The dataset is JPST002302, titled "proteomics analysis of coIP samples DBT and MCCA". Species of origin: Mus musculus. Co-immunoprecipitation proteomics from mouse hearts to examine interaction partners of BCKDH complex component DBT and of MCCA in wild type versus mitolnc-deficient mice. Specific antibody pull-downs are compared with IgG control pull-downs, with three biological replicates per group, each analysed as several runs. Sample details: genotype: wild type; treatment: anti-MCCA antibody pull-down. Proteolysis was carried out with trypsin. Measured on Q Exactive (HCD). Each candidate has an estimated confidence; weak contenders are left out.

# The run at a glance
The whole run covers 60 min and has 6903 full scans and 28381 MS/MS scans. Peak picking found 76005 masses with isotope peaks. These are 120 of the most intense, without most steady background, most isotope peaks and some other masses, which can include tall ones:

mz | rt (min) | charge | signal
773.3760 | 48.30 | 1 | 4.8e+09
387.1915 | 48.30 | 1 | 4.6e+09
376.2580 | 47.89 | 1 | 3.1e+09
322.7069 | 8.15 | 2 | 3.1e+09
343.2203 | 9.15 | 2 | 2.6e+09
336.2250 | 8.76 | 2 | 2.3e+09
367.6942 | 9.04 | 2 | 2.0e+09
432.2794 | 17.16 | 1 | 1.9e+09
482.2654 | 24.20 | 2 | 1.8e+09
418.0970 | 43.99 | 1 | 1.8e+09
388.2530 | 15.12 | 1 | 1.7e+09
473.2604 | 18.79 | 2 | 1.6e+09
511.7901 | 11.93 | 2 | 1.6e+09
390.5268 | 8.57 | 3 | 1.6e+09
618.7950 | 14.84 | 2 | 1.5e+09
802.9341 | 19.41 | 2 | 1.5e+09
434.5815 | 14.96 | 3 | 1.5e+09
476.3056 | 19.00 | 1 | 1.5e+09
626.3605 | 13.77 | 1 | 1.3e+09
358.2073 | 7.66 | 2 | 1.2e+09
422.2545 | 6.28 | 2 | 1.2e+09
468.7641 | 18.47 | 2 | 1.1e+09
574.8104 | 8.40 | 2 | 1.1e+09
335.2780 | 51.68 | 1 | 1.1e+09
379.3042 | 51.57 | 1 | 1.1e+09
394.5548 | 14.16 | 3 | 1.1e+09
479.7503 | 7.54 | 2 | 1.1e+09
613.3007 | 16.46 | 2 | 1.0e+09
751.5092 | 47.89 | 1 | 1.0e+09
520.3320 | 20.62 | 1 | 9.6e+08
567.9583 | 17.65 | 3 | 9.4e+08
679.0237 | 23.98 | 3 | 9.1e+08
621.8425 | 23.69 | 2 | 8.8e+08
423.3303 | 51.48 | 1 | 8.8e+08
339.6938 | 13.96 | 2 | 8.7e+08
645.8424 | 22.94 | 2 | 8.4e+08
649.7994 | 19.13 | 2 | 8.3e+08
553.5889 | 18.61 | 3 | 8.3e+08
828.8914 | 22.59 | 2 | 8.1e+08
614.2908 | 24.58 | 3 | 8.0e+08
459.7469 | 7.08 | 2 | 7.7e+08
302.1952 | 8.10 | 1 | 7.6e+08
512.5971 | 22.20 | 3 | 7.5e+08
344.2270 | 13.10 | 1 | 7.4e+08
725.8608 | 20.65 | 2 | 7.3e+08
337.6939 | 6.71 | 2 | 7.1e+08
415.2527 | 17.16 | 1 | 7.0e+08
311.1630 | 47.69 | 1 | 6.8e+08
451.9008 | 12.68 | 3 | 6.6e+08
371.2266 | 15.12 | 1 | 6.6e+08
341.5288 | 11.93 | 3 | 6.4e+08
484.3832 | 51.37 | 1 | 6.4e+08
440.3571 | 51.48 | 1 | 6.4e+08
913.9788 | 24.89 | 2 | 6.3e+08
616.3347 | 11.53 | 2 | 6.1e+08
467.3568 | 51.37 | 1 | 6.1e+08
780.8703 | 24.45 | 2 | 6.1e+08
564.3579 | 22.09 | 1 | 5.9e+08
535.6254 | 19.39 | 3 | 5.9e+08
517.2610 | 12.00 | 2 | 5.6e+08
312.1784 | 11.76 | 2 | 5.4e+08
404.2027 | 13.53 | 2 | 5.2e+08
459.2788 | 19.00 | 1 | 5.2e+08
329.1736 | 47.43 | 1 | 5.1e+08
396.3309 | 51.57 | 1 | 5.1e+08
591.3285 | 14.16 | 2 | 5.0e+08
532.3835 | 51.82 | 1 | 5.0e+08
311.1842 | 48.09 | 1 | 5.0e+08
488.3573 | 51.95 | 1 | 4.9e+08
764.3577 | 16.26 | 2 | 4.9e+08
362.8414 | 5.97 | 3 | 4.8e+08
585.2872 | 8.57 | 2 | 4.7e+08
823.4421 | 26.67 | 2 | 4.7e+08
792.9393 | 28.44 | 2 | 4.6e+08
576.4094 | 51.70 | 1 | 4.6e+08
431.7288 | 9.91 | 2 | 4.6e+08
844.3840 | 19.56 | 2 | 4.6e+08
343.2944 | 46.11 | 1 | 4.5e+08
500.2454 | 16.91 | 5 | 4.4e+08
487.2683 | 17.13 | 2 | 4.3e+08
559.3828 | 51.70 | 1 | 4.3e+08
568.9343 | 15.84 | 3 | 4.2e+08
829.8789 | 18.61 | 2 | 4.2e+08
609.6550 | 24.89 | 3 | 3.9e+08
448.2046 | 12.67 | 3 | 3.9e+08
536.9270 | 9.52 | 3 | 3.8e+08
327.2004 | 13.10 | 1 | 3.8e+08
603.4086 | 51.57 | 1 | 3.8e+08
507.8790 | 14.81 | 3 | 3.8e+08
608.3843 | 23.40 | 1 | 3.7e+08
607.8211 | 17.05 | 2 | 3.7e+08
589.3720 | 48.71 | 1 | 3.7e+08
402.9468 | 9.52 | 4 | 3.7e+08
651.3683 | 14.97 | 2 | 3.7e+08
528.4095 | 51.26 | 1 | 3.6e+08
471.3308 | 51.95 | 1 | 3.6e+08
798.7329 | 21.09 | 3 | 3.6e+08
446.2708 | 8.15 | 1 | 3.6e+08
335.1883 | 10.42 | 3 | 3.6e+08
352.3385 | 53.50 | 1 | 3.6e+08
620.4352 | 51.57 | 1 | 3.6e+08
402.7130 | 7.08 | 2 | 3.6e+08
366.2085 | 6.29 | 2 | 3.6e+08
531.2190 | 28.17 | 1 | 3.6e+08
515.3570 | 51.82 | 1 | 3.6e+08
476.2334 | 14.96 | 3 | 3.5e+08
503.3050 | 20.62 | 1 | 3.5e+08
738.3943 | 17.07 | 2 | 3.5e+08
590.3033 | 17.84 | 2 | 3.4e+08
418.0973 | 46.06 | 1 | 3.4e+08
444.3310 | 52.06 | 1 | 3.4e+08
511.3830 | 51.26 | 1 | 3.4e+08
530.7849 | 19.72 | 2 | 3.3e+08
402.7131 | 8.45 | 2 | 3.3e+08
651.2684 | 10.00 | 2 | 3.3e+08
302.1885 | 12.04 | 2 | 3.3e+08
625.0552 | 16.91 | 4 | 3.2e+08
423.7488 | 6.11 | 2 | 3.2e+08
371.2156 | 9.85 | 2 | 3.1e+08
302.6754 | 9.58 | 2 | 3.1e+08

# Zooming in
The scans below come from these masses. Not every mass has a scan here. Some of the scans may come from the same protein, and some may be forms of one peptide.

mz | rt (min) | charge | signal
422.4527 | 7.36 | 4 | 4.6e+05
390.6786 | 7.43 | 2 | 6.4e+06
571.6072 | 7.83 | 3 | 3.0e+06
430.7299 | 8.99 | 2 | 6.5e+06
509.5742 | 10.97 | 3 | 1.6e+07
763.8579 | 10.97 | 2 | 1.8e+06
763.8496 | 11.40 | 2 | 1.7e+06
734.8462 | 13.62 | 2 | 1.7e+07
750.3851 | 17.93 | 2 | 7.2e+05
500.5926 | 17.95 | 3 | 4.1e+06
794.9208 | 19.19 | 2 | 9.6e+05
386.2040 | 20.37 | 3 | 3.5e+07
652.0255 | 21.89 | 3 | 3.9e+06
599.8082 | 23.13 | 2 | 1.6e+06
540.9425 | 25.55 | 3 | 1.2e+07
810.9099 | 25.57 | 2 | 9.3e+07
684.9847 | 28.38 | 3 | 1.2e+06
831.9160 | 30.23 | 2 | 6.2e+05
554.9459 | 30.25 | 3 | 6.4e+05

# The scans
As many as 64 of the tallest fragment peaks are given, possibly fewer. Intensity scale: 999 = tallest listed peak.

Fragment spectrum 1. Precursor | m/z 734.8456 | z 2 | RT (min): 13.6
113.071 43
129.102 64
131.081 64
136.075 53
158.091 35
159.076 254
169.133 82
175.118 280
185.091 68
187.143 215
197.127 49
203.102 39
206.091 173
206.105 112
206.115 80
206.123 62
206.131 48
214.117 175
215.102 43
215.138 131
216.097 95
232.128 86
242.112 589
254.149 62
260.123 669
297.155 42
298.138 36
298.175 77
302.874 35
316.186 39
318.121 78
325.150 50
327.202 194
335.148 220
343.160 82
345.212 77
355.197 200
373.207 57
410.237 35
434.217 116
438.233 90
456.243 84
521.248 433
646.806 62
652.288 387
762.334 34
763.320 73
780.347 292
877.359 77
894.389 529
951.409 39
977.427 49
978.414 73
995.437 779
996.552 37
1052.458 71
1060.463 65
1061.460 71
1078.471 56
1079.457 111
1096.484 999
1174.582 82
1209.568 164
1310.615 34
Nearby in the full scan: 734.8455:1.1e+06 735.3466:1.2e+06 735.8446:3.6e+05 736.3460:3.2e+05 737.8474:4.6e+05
Assignment: TGTLTTNQMSVC[Carbamidomethyl]R, probability 0.99
Matched peaks: 131.081 (a2+); 158.091 (y1-NH3+); 159.076 (b2+); 175.118 (y1+); 185.091 (int TT-H2O); 187.143 (int TL-CO); 197.127 (int TL-H2O); 203.102 (int TT); 215.138 (int TL); 216.097 (int TN); 232.128 (a3+); 242.112 (b3-H2O+); 260.123 (b3+); 298.175 (int TLT-H2O); 316.186 (int TLT); 318.121 (y2-NH3+); 335.148 (y2+); 345.212 (a4+); 355.197 (b4-H2O+); 373.207 (b4+); 434.217 (y3+); 456.243 (b5-H2O+); 521.248 (y4+); 646.806 (y11-H2O++); 652.288 (y5+); 762.334 (y6-H2O+); 763.320 (y6-NH3+); 780.347 (y6+); 877.359 (y7-NH3+); 894.389 (y7+); 977.427 (y8-H2O+); 978.414 (y8-NH3+); 995.437 (y8+); 1078.471 (y9-H2O+); 1079.457 (y9-NH3+); 1096.484 (y9+); 1209.568 (y10+); 1310.615 (y11+)

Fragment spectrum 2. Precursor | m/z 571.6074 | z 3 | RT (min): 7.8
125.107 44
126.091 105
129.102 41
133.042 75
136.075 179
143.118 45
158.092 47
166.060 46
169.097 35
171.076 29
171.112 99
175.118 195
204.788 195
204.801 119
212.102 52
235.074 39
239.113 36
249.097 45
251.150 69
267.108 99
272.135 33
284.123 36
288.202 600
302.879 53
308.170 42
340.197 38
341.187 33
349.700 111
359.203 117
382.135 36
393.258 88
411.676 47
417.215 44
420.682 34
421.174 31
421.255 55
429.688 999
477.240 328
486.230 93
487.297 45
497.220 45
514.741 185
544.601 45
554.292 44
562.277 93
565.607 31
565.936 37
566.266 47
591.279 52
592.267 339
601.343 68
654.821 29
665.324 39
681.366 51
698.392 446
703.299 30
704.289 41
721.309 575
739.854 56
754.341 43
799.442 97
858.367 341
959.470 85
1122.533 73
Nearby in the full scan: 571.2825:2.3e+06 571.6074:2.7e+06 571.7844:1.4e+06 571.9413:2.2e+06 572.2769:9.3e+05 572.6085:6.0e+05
Assignment: [Acetyl]-KSM[Oxidation]SVYC[Carbamidomethyl]TPNKPSR, probability 0.85; or K[Acetyl]SM[Oxidation]SVYC[Carbamidomethyl]TPNKPSR, probability 0.15
Matched peaks under the best match: 133.042 (immonium C(cam)); 136.075 (immonium Y); 143.118 (a1+); 158.092 (y1-NH3+); 171.112 (b1+); 175.118 (y1+); 340.197 (int PNK); 349.700 (y6++); 359.203 (y3+); 421.174 (int SM[Oxidation]SV); 487.297 (y4+); 565.607 (parent-H2O+++); 565.936 (parent-NH3+++); 566.266 (parent-NH3+++ isotope); 591.279 (b5+); 601.343 (y5+); 654.821 (y11++); 681.366 (y6-NH3+); 698.392 (y6+); 754.341 (b6+); 799.442 (y7+); 959.470 (y8+); 1122.533 (y9+)

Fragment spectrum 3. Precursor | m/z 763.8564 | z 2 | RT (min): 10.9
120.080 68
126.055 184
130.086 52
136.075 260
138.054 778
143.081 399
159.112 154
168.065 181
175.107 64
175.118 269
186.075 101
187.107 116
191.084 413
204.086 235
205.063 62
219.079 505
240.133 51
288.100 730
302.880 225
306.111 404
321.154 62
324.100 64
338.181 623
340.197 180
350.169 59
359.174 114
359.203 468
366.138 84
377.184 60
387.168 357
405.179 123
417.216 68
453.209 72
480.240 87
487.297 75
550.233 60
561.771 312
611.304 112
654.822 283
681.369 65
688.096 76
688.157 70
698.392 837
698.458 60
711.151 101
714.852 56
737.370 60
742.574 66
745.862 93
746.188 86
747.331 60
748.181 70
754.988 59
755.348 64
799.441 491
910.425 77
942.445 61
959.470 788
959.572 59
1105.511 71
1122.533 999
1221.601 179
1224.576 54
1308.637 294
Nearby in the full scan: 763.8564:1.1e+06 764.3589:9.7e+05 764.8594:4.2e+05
Relative to scan 2, the neutral mass is about 186.10 Da lighter. Shared peaks include that scan's y1+, y3+, y4+, y6+, y7+, y8+, y9+ and y11++. Shifted by that mass: that scan's b5+ to 405.179 (b4+ here).
Assignment: SMSVYC[Carbamidomethyl]TPNKPSR, probability 0.99
Matched peaks: 136.075 (immonium Y); 159.112 (int SV-CO); 175.118 (y1+); 187.107 (int SV); 191.084 (a2+); 219.079 (b2+); 288.100 (b3-H2O+); 306.111 (b3+); 324.100 (int YC[Carbamidomethyl]); 340.197 (int PNK); 350.169 (int SVY); 359.203 (y3+); 377.184 (a4+); 387.168 (b4-H2O+); 405.179 (b4+); 480.240 (y8++); 487.297 (y4+); 550.233 (b5-H2O+); 561.771 (y9++); 611.304 (y10++); 654.822 (y11++); 681.369 (y6-NH3+); 698.392 (y6+); 755.348 (parent-NH3++); 799.441 (y7+); 942.445 (y8-NH3+); 959.470 (y8+); 1105.511 (y9-NH3+); 1122.533 (y9+); 1221.601 (y10+); 1308.637 (y11+)

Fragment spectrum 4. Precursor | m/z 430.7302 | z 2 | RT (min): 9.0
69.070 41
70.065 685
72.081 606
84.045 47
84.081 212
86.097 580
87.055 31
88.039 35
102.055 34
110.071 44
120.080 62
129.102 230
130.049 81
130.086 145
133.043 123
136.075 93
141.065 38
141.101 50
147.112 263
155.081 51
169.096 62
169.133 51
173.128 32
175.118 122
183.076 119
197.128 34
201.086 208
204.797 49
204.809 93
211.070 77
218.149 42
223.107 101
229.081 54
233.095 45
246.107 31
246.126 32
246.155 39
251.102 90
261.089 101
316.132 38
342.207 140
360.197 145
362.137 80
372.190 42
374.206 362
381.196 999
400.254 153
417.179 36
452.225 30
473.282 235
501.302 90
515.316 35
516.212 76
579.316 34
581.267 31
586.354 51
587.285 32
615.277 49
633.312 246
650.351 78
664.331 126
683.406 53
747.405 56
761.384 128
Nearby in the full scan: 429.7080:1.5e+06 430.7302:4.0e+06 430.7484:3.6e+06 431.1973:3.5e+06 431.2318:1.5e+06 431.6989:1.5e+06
Assignment: VPM[Dioxidation]TPGVK, probability 0.90
Matched peaks: 70.065 (immonium P); 72.081 (immonium V); 84.081 (immonium K-NH3); 129.102 (y1-H2O+); 130.086 (y1-NH3+); 147.112 (y1+); 155.081 (int PG); 169.133 (a2+); 197.128 (b2+); 233.095 (int PM[Dioxidation]-CO); 261.089 (int PM[Dioxidation]); 362.137 (int PM[Dioxidation]T); 372.190 (y7-H2O++); 381.196 (y7++); 400.254 (y4+); 501.302 (y5+); 516.212 (int PM[Dioxidation]TPG); 587.285 (a6+); 615.277 (b6+); 664.331 (y6+); 761.384 (y7+)

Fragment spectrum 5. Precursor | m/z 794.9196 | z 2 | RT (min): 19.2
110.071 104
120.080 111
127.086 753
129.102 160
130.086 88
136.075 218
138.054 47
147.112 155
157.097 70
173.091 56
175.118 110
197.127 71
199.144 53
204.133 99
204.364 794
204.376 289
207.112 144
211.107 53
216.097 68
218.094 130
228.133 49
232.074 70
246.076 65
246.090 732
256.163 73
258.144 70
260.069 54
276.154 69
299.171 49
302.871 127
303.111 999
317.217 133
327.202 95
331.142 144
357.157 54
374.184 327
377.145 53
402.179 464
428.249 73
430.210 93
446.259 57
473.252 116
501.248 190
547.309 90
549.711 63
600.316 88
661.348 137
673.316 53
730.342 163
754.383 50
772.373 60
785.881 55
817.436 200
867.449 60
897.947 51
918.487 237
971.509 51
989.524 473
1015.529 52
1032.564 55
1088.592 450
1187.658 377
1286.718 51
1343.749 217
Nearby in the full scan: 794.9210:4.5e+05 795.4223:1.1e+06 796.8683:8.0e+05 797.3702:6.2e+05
Assignment: [Carbamyl]-AMGVVVATGVNTEIGK, probability 0.85; or another sequence or form, probability 0.15
Matched peaks: 129.102 (y1-H2O+); 130.086 (y1-NH3+); 147.112 (y1+); 157.097 (int GV); 173.091 (int AT); 199.144 (int VV); 204.133 (y2+); 216.097 (int NT); 218.094 (a2+); 246.090 (b2+); 256.163 (int GVV); 258.144 (int TGV); 303.111 (b3+); 317.217 (y3+); 374.184 (a4+); 402.179 (b4+); 428.249 (y4-H2O+); 446.259 (y4+); 473.252 (a5+); 501.248 (b5+); 547.309 (y5+); 600.316 (b6+); 661.348 (y6+); 754.383 (b8-H2O+); 817.436 (y8+); 918.487 (y9+); 971.509 (y10-H2O+); 989.524 (y10+); 1088.592 (y11+); 1187.658 (y12+); 1286.718 (y13+); 1343.749 (y14+)

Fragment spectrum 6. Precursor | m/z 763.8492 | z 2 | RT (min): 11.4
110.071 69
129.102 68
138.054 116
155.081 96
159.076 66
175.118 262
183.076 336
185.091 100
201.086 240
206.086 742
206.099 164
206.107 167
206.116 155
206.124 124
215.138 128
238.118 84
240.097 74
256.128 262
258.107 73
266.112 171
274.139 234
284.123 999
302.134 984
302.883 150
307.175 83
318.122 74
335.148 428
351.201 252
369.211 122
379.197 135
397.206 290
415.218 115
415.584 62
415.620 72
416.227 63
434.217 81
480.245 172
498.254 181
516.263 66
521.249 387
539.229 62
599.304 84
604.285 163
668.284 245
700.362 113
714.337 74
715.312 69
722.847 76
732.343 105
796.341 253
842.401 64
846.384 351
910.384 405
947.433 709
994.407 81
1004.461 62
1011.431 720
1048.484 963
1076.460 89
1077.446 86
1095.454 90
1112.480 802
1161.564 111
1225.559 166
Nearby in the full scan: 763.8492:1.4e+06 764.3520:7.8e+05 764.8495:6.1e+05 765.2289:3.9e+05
Compared with scan 1, this peptide measures about 58.01 Da heavier. Recurring here: scan 1's y1+, y2+, y3+ and y4+.
Assignment: [Acetyl]-TGTLTTNQM[Oxidation]SVC[Carbamidomethyl]R, probability 0.85; or another sequence or form, probability 0.15
Matched peaks: 159.076 (int GT); 175.118 (y1+); 183.076 (b2-H2O+); 201.086 (b2+); 215.138 (int TL); 274.139 (a3+); 284.123 (b3-H2O+); 302.134 (b3+); 318.122 (y2-NH3+); 335.148 (y2+); 397.206 (b4-H2O+); 415.218 (b4+); 434.217 (y3+); 498.254 (b5-H2O+); 516.263 (b5+); 521.249 (y4+); 599.304 (b6-H2O+); 604.285 (y10-H2O++); 668.284 (y5+); 732.343 (y6-CH4SO+); 796.341 (y6+); 846.384 (y7-CH4SO+); 910.384 (y7+); 947.433 (y8-CH4SO+); 994.407 (y8-NH3+); 1011.431 (y8+); 1048.484 (y9-CH4SO+); 1076.460 (b10-NH3+); 1095.454 (y9-NH3+); 1112.480 (y9+); 1161.564 (y10-CH4SO+); 1225.559 (y10+)

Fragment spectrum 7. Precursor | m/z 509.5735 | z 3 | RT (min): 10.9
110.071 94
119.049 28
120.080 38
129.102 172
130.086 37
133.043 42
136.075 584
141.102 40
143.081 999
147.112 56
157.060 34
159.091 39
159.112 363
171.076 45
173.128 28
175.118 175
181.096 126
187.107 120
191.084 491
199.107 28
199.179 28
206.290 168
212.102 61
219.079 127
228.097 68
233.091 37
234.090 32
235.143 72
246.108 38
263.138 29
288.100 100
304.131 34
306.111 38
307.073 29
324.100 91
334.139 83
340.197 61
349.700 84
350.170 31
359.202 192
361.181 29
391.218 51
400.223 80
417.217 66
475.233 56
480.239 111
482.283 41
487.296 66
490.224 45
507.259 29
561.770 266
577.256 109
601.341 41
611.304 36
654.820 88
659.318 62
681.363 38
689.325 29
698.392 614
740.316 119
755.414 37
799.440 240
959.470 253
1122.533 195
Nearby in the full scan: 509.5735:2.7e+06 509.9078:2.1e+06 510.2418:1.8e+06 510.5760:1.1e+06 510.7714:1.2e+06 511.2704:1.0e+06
Same neutral mass as scan 3, in a different charge state and at about the same time. Shared peaks include that scan's y6+, y7+, y8+, y8++, y9+, y9++, y10++ and y11++.
Assignment: SMSVYC[Carbamidomethyl]TPNKPSR, probability 0.99
Matched peaks: 133.043 (immonium C(cam)); 136.075 (immonium Y); 159.112 (int SV-CO); 175.118 (y1+); 181.096 (int TP-H2O); 187.107 (int SV); 191.084 (a2+); 199.107 (int TP); 212.102 (int PN); 219.079 (b2+); 235.143 (int VY-CO); 263.138 (int VY); 288.100 (b3-H2O+); 306.111 (b3+); 324.100 (int YC[Carbamidomethyl]); 340.197 (int PNK); 349.700 (y6++); 350.170 (int SVY); 359.202 (y3+); 391.218 (y7-H2O++); 400.223 (y7++); 480.239 (y8++); 487.296 (y4+); 561.770 (y9++); 601.341 (y5+); 611.304 (y10++); 654.820 (y11++); 681.363 (y6-NH3+); 698.392 (y6+); 799.440 (y7+); 959.470 (y8+); 1122.533 (y9+)

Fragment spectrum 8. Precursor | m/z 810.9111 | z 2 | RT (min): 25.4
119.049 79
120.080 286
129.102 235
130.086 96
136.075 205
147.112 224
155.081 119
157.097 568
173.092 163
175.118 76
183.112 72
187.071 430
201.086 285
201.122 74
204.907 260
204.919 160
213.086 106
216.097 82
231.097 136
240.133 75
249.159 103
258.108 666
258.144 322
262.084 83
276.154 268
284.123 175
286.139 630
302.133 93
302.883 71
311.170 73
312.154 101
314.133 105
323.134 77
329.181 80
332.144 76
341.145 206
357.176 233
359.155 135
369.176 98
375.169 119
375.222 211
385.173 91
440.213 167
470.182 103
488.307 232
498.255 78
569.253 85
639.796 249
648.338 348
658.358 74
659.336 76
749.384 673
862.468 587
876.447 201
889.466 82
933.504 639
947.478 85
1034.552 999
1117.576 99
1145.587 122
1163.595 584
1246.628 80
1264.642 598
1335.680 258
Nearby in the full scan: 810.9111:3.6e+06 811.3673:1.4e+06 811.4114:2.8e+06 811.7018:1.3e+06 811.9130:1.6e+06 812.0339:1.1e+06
Assignment: VGEATETALTC[Carbamidomethyl]LVEK, probability 0.99
Matched peaks: 129.102 (a2+); 130.086 (y1-NH3+); 147.112 (y1+); 155.081 (int AT-H2O); 157.097 (b2+); 173.092 (int AT); 187.071 (int GE); 201.086 (int EA); 213.086 (int TE-H2O); 231.097 (int TE); 258.108 (int GEA); 258.144 (a3+); 262.084 (int TC[Carbamidomethyl]); 276.154 (y2+); 284.123 (int EAT-H2O); 286.139 (b3+); 302.133 (int EAT); 314.133 (int TET-H2O); 329.181 (a4+); 332.144 (int TET); 357.176 (b4+); 359.155 (int GEAT); 375.169 (int LTC[Carbamidomethyl]); 375.222 (y3+); 440.213 (b5-H2O+); 488.307 (y4+); 569.253 (b6-H2O+); 648.338 (y5+); 659.336 (y12-H2O++); 749.384 (y6+); 862.468 (y7+); 933.504 (y8+); 1034.552 (y9+); 1145.587 (y10-H2O+); 1163.595 (y10+); 1246.628 (y11-H2O+); 1264.642 (y11+); 1335.680 (y12+)

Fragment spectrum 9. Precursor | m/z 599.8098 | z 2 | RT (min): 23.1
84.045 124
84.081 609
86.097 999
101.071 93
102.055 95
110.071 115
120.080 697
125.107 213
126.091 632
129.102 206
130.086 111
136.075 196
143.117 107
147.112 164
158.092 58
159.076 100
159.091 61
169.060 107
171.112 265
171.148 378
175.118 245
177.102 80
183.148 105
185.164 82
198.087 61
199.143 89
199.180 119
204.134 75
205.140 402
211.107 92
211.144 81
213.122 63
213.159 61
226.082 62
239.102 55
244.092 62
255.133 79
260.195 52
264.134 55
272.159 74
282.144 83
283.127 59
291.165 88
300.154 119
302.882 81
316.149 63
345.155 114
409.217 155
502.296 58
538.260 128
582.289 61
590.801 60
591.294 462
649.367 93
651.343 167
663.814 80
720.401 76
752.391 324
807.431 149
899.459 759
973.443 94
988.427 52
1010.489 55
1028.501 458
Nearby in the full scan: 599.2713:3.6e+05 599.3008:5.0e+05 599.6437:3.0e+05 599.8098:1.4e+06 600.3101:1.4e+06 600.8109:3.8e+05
Assignment: [Acetyl]-KEFTLEFSR, probability 0.80; or K[Acetyl]EFTLEFSR, probability 0.15
Matched peaks under the best match: 84.045 (immonium E-H2O); 84.081 (immonium K-NH3); 86.097 (immonium L/I); 102.055 (immonium E); 120.080 (immonium F); 143.117 (a1+); 158.092 (y1-NH3+); 171.112 (b1+); 175.118 (y1+); 272.159 (a2+); 282.144 (b2-H2O+); 283.127 (b2-NH3+); 300.154 (b2+); 409.217 (y3+); 538.260 (y4+); 590.801 (parent-H2O++); 591.294 (parent-NH3++); 651.343 (y5+); 752.391 (y6+); 899.459 (y7+); 1010.489 (y8-H2O+); 1028.501 (y8+)

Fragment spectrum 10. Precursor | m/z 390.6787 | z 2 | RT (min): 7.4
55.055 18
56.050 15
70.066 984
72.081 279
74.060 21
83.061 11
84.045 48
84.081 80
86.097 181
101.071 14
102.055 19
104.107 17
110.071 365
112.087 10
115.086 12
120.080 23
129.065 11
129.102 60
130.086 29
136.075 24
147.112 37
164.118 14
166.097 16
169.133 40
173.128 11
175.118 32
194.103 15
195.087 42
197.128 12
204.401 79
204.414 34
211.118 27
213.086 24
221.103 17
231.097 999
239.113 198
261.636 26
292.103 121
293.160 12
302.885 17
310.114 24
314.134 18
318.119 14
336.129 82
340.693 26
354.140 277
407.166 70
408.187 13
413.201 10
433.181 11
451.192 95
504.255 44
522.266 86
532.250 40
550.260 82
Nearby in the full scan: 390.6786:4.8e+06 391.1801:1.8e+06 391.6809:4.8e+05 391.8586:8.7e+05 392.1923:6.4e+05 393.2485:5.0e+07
Assignment: HTDPVPD, probability 0.85; or another sequence or form, probability 0.15
Matched peaks: 70.066 (immonium P); 72.081 (immonium V); 74.060 (immonium T); 110.071 (immonium H); 169.133 (int PV-CO); 197.128 (int PV); 211.118 (a2+); 213.086 (y2-H2O+); 221.103 (b2-H2O+); 231.097 (y2+); 239.113 (b2+); 314.134 (int TDP); 336.129 (b3-H2O+); 354.140 (b3+); 413.201 (int TDPV); 433.181 (b4-H2O+); 451.192 (b4+); 522.266 (a5+); 532.250 (b5-H2O+); 550.260 (b5+)

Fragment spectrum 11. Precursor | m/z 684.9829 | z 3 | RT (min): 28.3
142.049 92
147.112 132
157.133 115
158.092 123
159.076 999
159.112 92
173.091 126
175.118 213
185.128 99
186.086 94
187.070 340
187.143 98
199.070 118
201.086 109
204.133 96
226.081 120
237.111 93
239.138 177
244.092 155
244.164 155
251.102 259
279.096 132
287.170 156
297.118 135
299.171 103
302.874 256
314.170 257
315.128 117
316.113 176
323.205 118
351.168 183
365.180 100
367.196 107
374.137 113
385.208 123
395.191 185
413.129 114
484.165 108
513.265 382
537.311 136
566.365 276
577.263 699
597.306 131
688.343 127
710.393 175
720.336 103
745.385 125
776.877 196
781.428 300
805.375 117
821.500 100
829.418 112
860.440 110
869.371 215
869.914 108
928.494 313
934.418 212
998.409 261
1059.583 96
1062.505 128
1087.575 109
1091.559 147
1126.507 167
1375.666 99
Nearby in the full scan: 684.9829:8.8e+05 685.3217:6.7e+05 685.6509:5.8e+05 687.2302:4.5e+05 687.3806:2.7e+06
Assignment: NAEN[Deamidated]AIEALKEYEPEM[Oxidation]GK, probability 0.95
Matched peaks: 147.112 (y1+); 158.092 (a2+); 186.086 (b2+); 204.133 (y2+); 287.170 (y3-CH4SO+); 297.118 (b3-H2O+); 314.170 (int AIE); 315.128 (b3+); 316.113 (int AEN[Deamidated]); 351.168 (y3+); 374.137 (int PEM[Oxidation]); 385.208 (int AIEA); 413.129 (b4-NH3+); 484.165 (b5-NH3+); 513.265 (y5-CH4SO+); 577.263 (y5+); 720.336 (y12++); 776.877 (y13++); 869.371 (y7+); 869.914 (y15++); 998.409 (y8+); 1062.505 (y9-CH4SO+); 1126.507 (y9+); 1375.666 (y12-CH4SO+)

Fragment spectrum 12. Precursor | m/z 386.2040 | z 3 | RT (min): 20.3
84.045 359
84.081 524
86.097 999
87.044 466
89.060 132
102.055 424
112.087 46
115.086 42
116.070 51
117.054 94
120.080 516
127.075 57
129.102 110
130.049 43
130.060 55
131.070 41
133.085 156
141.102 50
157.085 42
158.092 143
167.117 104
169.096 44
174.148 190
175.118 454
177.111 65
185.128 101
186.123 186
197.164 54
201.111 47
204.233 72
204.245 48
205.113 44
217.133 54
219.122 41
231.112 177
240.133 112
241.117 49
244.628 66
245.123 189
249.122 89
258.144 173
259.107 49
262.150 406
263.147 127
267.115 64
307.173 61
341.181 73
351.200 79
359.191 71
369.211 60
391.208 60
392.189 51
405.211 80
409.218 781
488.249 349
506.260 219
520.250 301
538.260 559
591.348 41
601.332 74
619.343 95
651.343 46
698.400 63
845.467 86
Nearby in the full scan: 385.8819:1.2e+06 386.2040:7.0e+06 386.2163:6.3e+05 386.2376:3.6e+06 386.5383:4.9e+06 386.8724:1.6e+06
Assignment: KEFTLEFSR, probability 0.99
Matched peaks: 84.045 (immonium E-H2O); 84.081 (immonium K-NH3); 86.097 (immonium L/I); 102.055 (immonium E); 112.087 (immonium R-NH3); 120.080 (immonium F); 158.092 (y1-NH3+); 175.118 (y1+); 205.113 (y3++); 231.112 (int FT-H2O); 240.133 (b2-H2O+); 241.117 (b2-NH3+); 244.628 (b4-H2O++); 245.123 (y2-NH3+); 249.122 (int FT); 258.144 (b2+); 262.150 (y2+); 391.208 (y3-H2O+); 392.189 (y3-NH3+); 405.211 (b3+); 409.218 (y3+); 488.249 (b4-H2O+); 506.260 (b4+); 520.250 (y4-H2O+); 538.260 (y4+); 591.348 (a5+); 601.332 (b5-H2O+); 619.343 (b5+); 651.343 (y5+)

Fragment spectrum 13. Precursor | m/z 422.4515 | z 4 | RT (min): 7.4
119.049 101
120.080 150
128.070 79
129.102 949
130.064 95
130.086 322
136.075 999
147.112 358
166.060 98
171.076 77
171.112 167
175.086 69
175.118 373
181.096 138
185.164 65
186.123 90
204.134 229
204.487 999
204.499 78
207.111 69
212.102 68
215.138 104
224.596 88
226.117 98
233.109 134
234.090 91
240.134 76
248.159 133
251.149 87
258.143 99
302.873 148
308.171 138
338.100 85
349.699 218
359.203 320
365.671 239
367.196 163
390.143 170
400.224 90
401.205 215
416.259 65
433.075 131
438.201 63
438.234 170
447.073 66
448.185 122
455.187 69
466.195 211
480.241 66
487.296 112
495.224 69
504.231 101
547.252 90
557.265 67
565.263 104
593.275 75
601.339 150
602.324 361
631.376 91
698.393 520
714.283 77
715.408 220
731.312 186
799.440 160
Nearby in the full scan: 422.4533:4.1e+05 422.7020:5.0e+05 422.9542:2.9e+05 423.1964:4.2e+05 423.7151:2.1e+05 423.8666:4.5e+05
Against scan 7, the neutral mass is about 160.08 Da heavier. The peaks in common include that scan's y3+, y4+, y5+, y6+, y6++, y7+, y7++ and y8++. Moved by the same mass: scan 7's b3+ to 466.195 (b4+ here).
Assignment: KSM[Dioxidation]SVYC[Carbamidomethyl]TPNKPSR, probability 0.85; or another sequence or form, probability 0.15
Matched peaks: 136.075 (immonium Y); 175.118 (y1+); 224.596 (b4-H2O++); 338.100 (int SM[Dioxidation]S); 349.699 (y6++); 359.203 (y3+); 400.224 (y7++); 438.201 (a4+); 448.185 (b4-H2O+); 466.195 (b4+); 480.241 (y8++); 487.296 (y4+); 547.252 (b5-H2O+); 565.263 (b5+); 601.339 (y5+); 698.393 (y6+); 799.440 (y7+)

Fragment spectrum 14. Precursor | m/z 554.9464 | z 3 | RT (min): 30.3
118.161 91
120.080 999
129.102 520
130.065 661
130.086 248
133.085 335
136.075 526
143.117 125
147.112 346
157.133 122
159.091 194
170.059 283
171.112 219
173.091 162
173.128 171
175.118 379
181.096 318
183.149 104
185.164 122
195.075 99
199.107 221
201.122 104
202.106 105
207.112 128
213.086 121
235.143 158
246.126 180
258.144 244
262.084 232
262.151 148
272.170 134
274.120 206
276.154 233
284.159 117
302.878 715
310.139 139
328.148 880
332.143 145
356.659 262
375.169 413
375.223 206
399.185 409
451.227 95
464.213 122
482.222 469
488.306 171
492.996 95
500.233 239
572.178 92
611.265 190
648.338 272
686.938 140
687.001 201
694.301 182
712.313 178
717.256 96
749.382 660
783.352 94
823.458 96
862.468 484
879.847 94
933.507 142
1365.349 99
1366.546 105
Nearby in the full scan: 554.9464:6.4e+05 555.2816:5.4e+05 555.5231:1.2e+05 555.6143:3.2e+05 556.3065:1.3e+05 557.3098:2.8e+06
Relative to scan 8, the neutral mass is about 42.01 Da heavier. Shared peaks include scan 8's y1+, y2+, y3+, y4+, y5+, y6+, y7+ and y8+. Moved by the same mass: scan 8's b2+ to 199.107, b3+ to 328.148, b4+ to 399.185.
Assignment: [Acetyl]-VGEATETALTC[Carbamidomethyl]LVEK, probability 0.85; or another sequence or form, probability 0.15
Matched peaks: 129.102 (y1-H2O+); 130.086 (y1-NH3+); 147.112 (y1+); 171.112 (a2+); 173.091 (int AT); 181.096 (b2-H2O+); 199.107 (b2+); 246.126 (int C[Carbamidomethyl]L-CO); 258.144 (y2-H2O+); 262.084 (int TC[Carbamidomethyl]); 274.120 (int C[Carbamidomethyl]L); 276.154 (y2+); 310.139 (b3-H2O+); 328.148 (b3+); 332.143 (int TET); 375.169 (int LTC[Carbamidomethyl]); 375.223 (y3+); 399.185 (b4+); 482.222 (b5-H2O+); 488.306 (y4+); 500.233 (b5+); 611.265 (b6-H2O+); 648.338 (y5+); 712.313 (b7-H2O+); 749.382 (y6+); 783.352 (b8-H2O+); 862.468 (y7+); 933.507 (y8+)

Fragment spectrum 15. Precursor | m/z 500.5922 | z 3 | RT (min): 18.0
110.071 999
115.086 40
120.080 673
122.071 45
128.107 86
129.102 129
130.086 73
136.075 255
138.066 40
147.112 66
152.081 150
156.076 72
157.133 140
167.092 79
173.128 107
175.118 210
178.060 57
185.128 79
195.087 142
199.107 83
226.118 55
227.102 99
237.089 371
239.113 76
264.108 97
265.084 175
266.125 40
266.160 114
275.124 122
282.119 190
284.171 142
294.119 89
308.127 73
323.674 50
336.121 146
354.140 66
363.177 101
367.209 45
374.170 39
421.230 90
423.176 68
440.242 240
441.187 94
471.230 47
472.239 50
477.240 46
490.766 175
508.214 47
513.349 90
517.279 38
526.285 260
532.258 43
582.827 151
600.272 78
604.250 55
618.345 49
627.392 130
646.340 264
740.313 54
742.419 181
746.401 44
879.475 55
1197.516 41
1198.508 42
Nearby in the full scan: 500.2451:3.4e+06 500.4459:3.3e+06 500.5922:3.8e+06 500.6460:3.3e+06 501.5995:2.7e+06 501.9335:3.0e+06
Assignment: C[Trioxidation]LALATHDNPLKR, probability 0.85; or another sequence or form, probability 0.15
Matched peaks: 110.071 (immonium H); 157.133 (int LA-CO); 175.118 (y1+); 185.128 (int LA); 237.089 (a2+); 239.113 (int TH); 265.084 (b2+); 308.127 (a3+); 336.121 (b3+); 354.140 (int THD); 440.242 (y7++); 490.766 (y8++); 513.349 (y4+); 517.279 (y9-H2O++); 526.285 (y9++); 582.827 (y10++); 618.345 (y11++); 627.392 (y5+); 742.419 (y6+); 879.475 (y7+)

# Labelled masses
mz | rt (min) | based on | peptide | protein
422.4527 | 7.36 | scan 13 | KSM[Dioxidation]SVYC[Carbamidomethyl]TPNKPSR | Atp2a2
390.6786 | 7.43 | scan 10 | HTDPVPD | Atp2a2 (or a close relative)
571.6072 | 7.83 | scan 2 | [Acetyl]-KSM[Oxidation]SVYC[Carbamidomethyl]TPNKPSR (site uncertain) | Atp2a2
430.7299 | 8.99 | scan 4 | VPM[Dioxidation]TPGVK | Atp2a2
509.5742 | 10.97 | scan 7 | SMSVYC[Carbamidomethyl]TPNKPSR | Atp2a2
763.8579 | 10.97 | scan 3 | SMSVYC[Carbamidomethyl]TPNKPSR | Atp2a2
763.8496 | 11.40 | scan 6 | [Acetyl]-TGTLTTNQM[Oxidation]SVC[Carbamidomethyl]R | Atp2a2 (or a close relative)
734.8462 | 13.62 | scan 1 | TGTLTTNQMSVC[Carbamidomethyl]R | Atp2a2 (or a close relative)
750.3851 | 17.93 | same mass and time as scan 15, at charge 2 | C[Trioxidation]LALATHDNPLKR | Atp2a2
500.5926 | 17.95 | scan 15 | C[Trioxidation]LALATHDNPLKR | Atp2a2
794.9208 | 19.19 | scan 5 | [Carbamyl]-AMGVVVATGVNTEIGK | Atp2a2
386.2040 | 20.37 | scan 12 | KEFTLEFSR | Atp2a2 (or a close relative)
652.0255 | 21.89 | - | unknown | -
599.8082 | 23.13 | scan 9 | [Acetyl]-KEFTLEFSR (site uncertain) | Atp2a2 (or a close relative)
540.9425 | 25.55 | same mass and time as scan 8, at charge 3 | VGEATETALTC[Carbamidomethyl]LVEK | Atp2a2 (or a close relative)
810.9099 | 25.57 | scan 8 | VGEATETALTC[Carbamidomethyl]LVEK | Atp2a2 (or a close relative)
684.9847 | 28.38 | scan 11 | NAEN[Deamidated]AIEALKEYEPEM[Oxidation]GK | Atp2a2 (or a close relative)
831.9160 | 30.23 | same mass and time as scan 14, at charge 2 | [Acetyl]-VGEATETALTC[Carbamidomethyl]LVEK | Atp2a2 (or a close relative)
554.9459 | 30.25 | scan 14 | [Acetyl]-VGEATETALTC[Carbamidomethyl]LVEK | Atp2a2 (or a close relative)

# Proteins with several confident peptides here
- Scans 1, 2, 3, 4, 5, 6, 7, 8, 9, 10, 11, 12, 13, 14 and 15: 10 peptides of Sarcoplasmic/endoplasmic reticulum calcium ATPase 2 (Atp2a2, O55143). These scans cover residues 111-128, 190-196, 219-234, 353-365, 437-451, 481-489, 492-505, 534-541 and 560-572 of its 1044 residues. 5 of the peptides could also come from a close relative.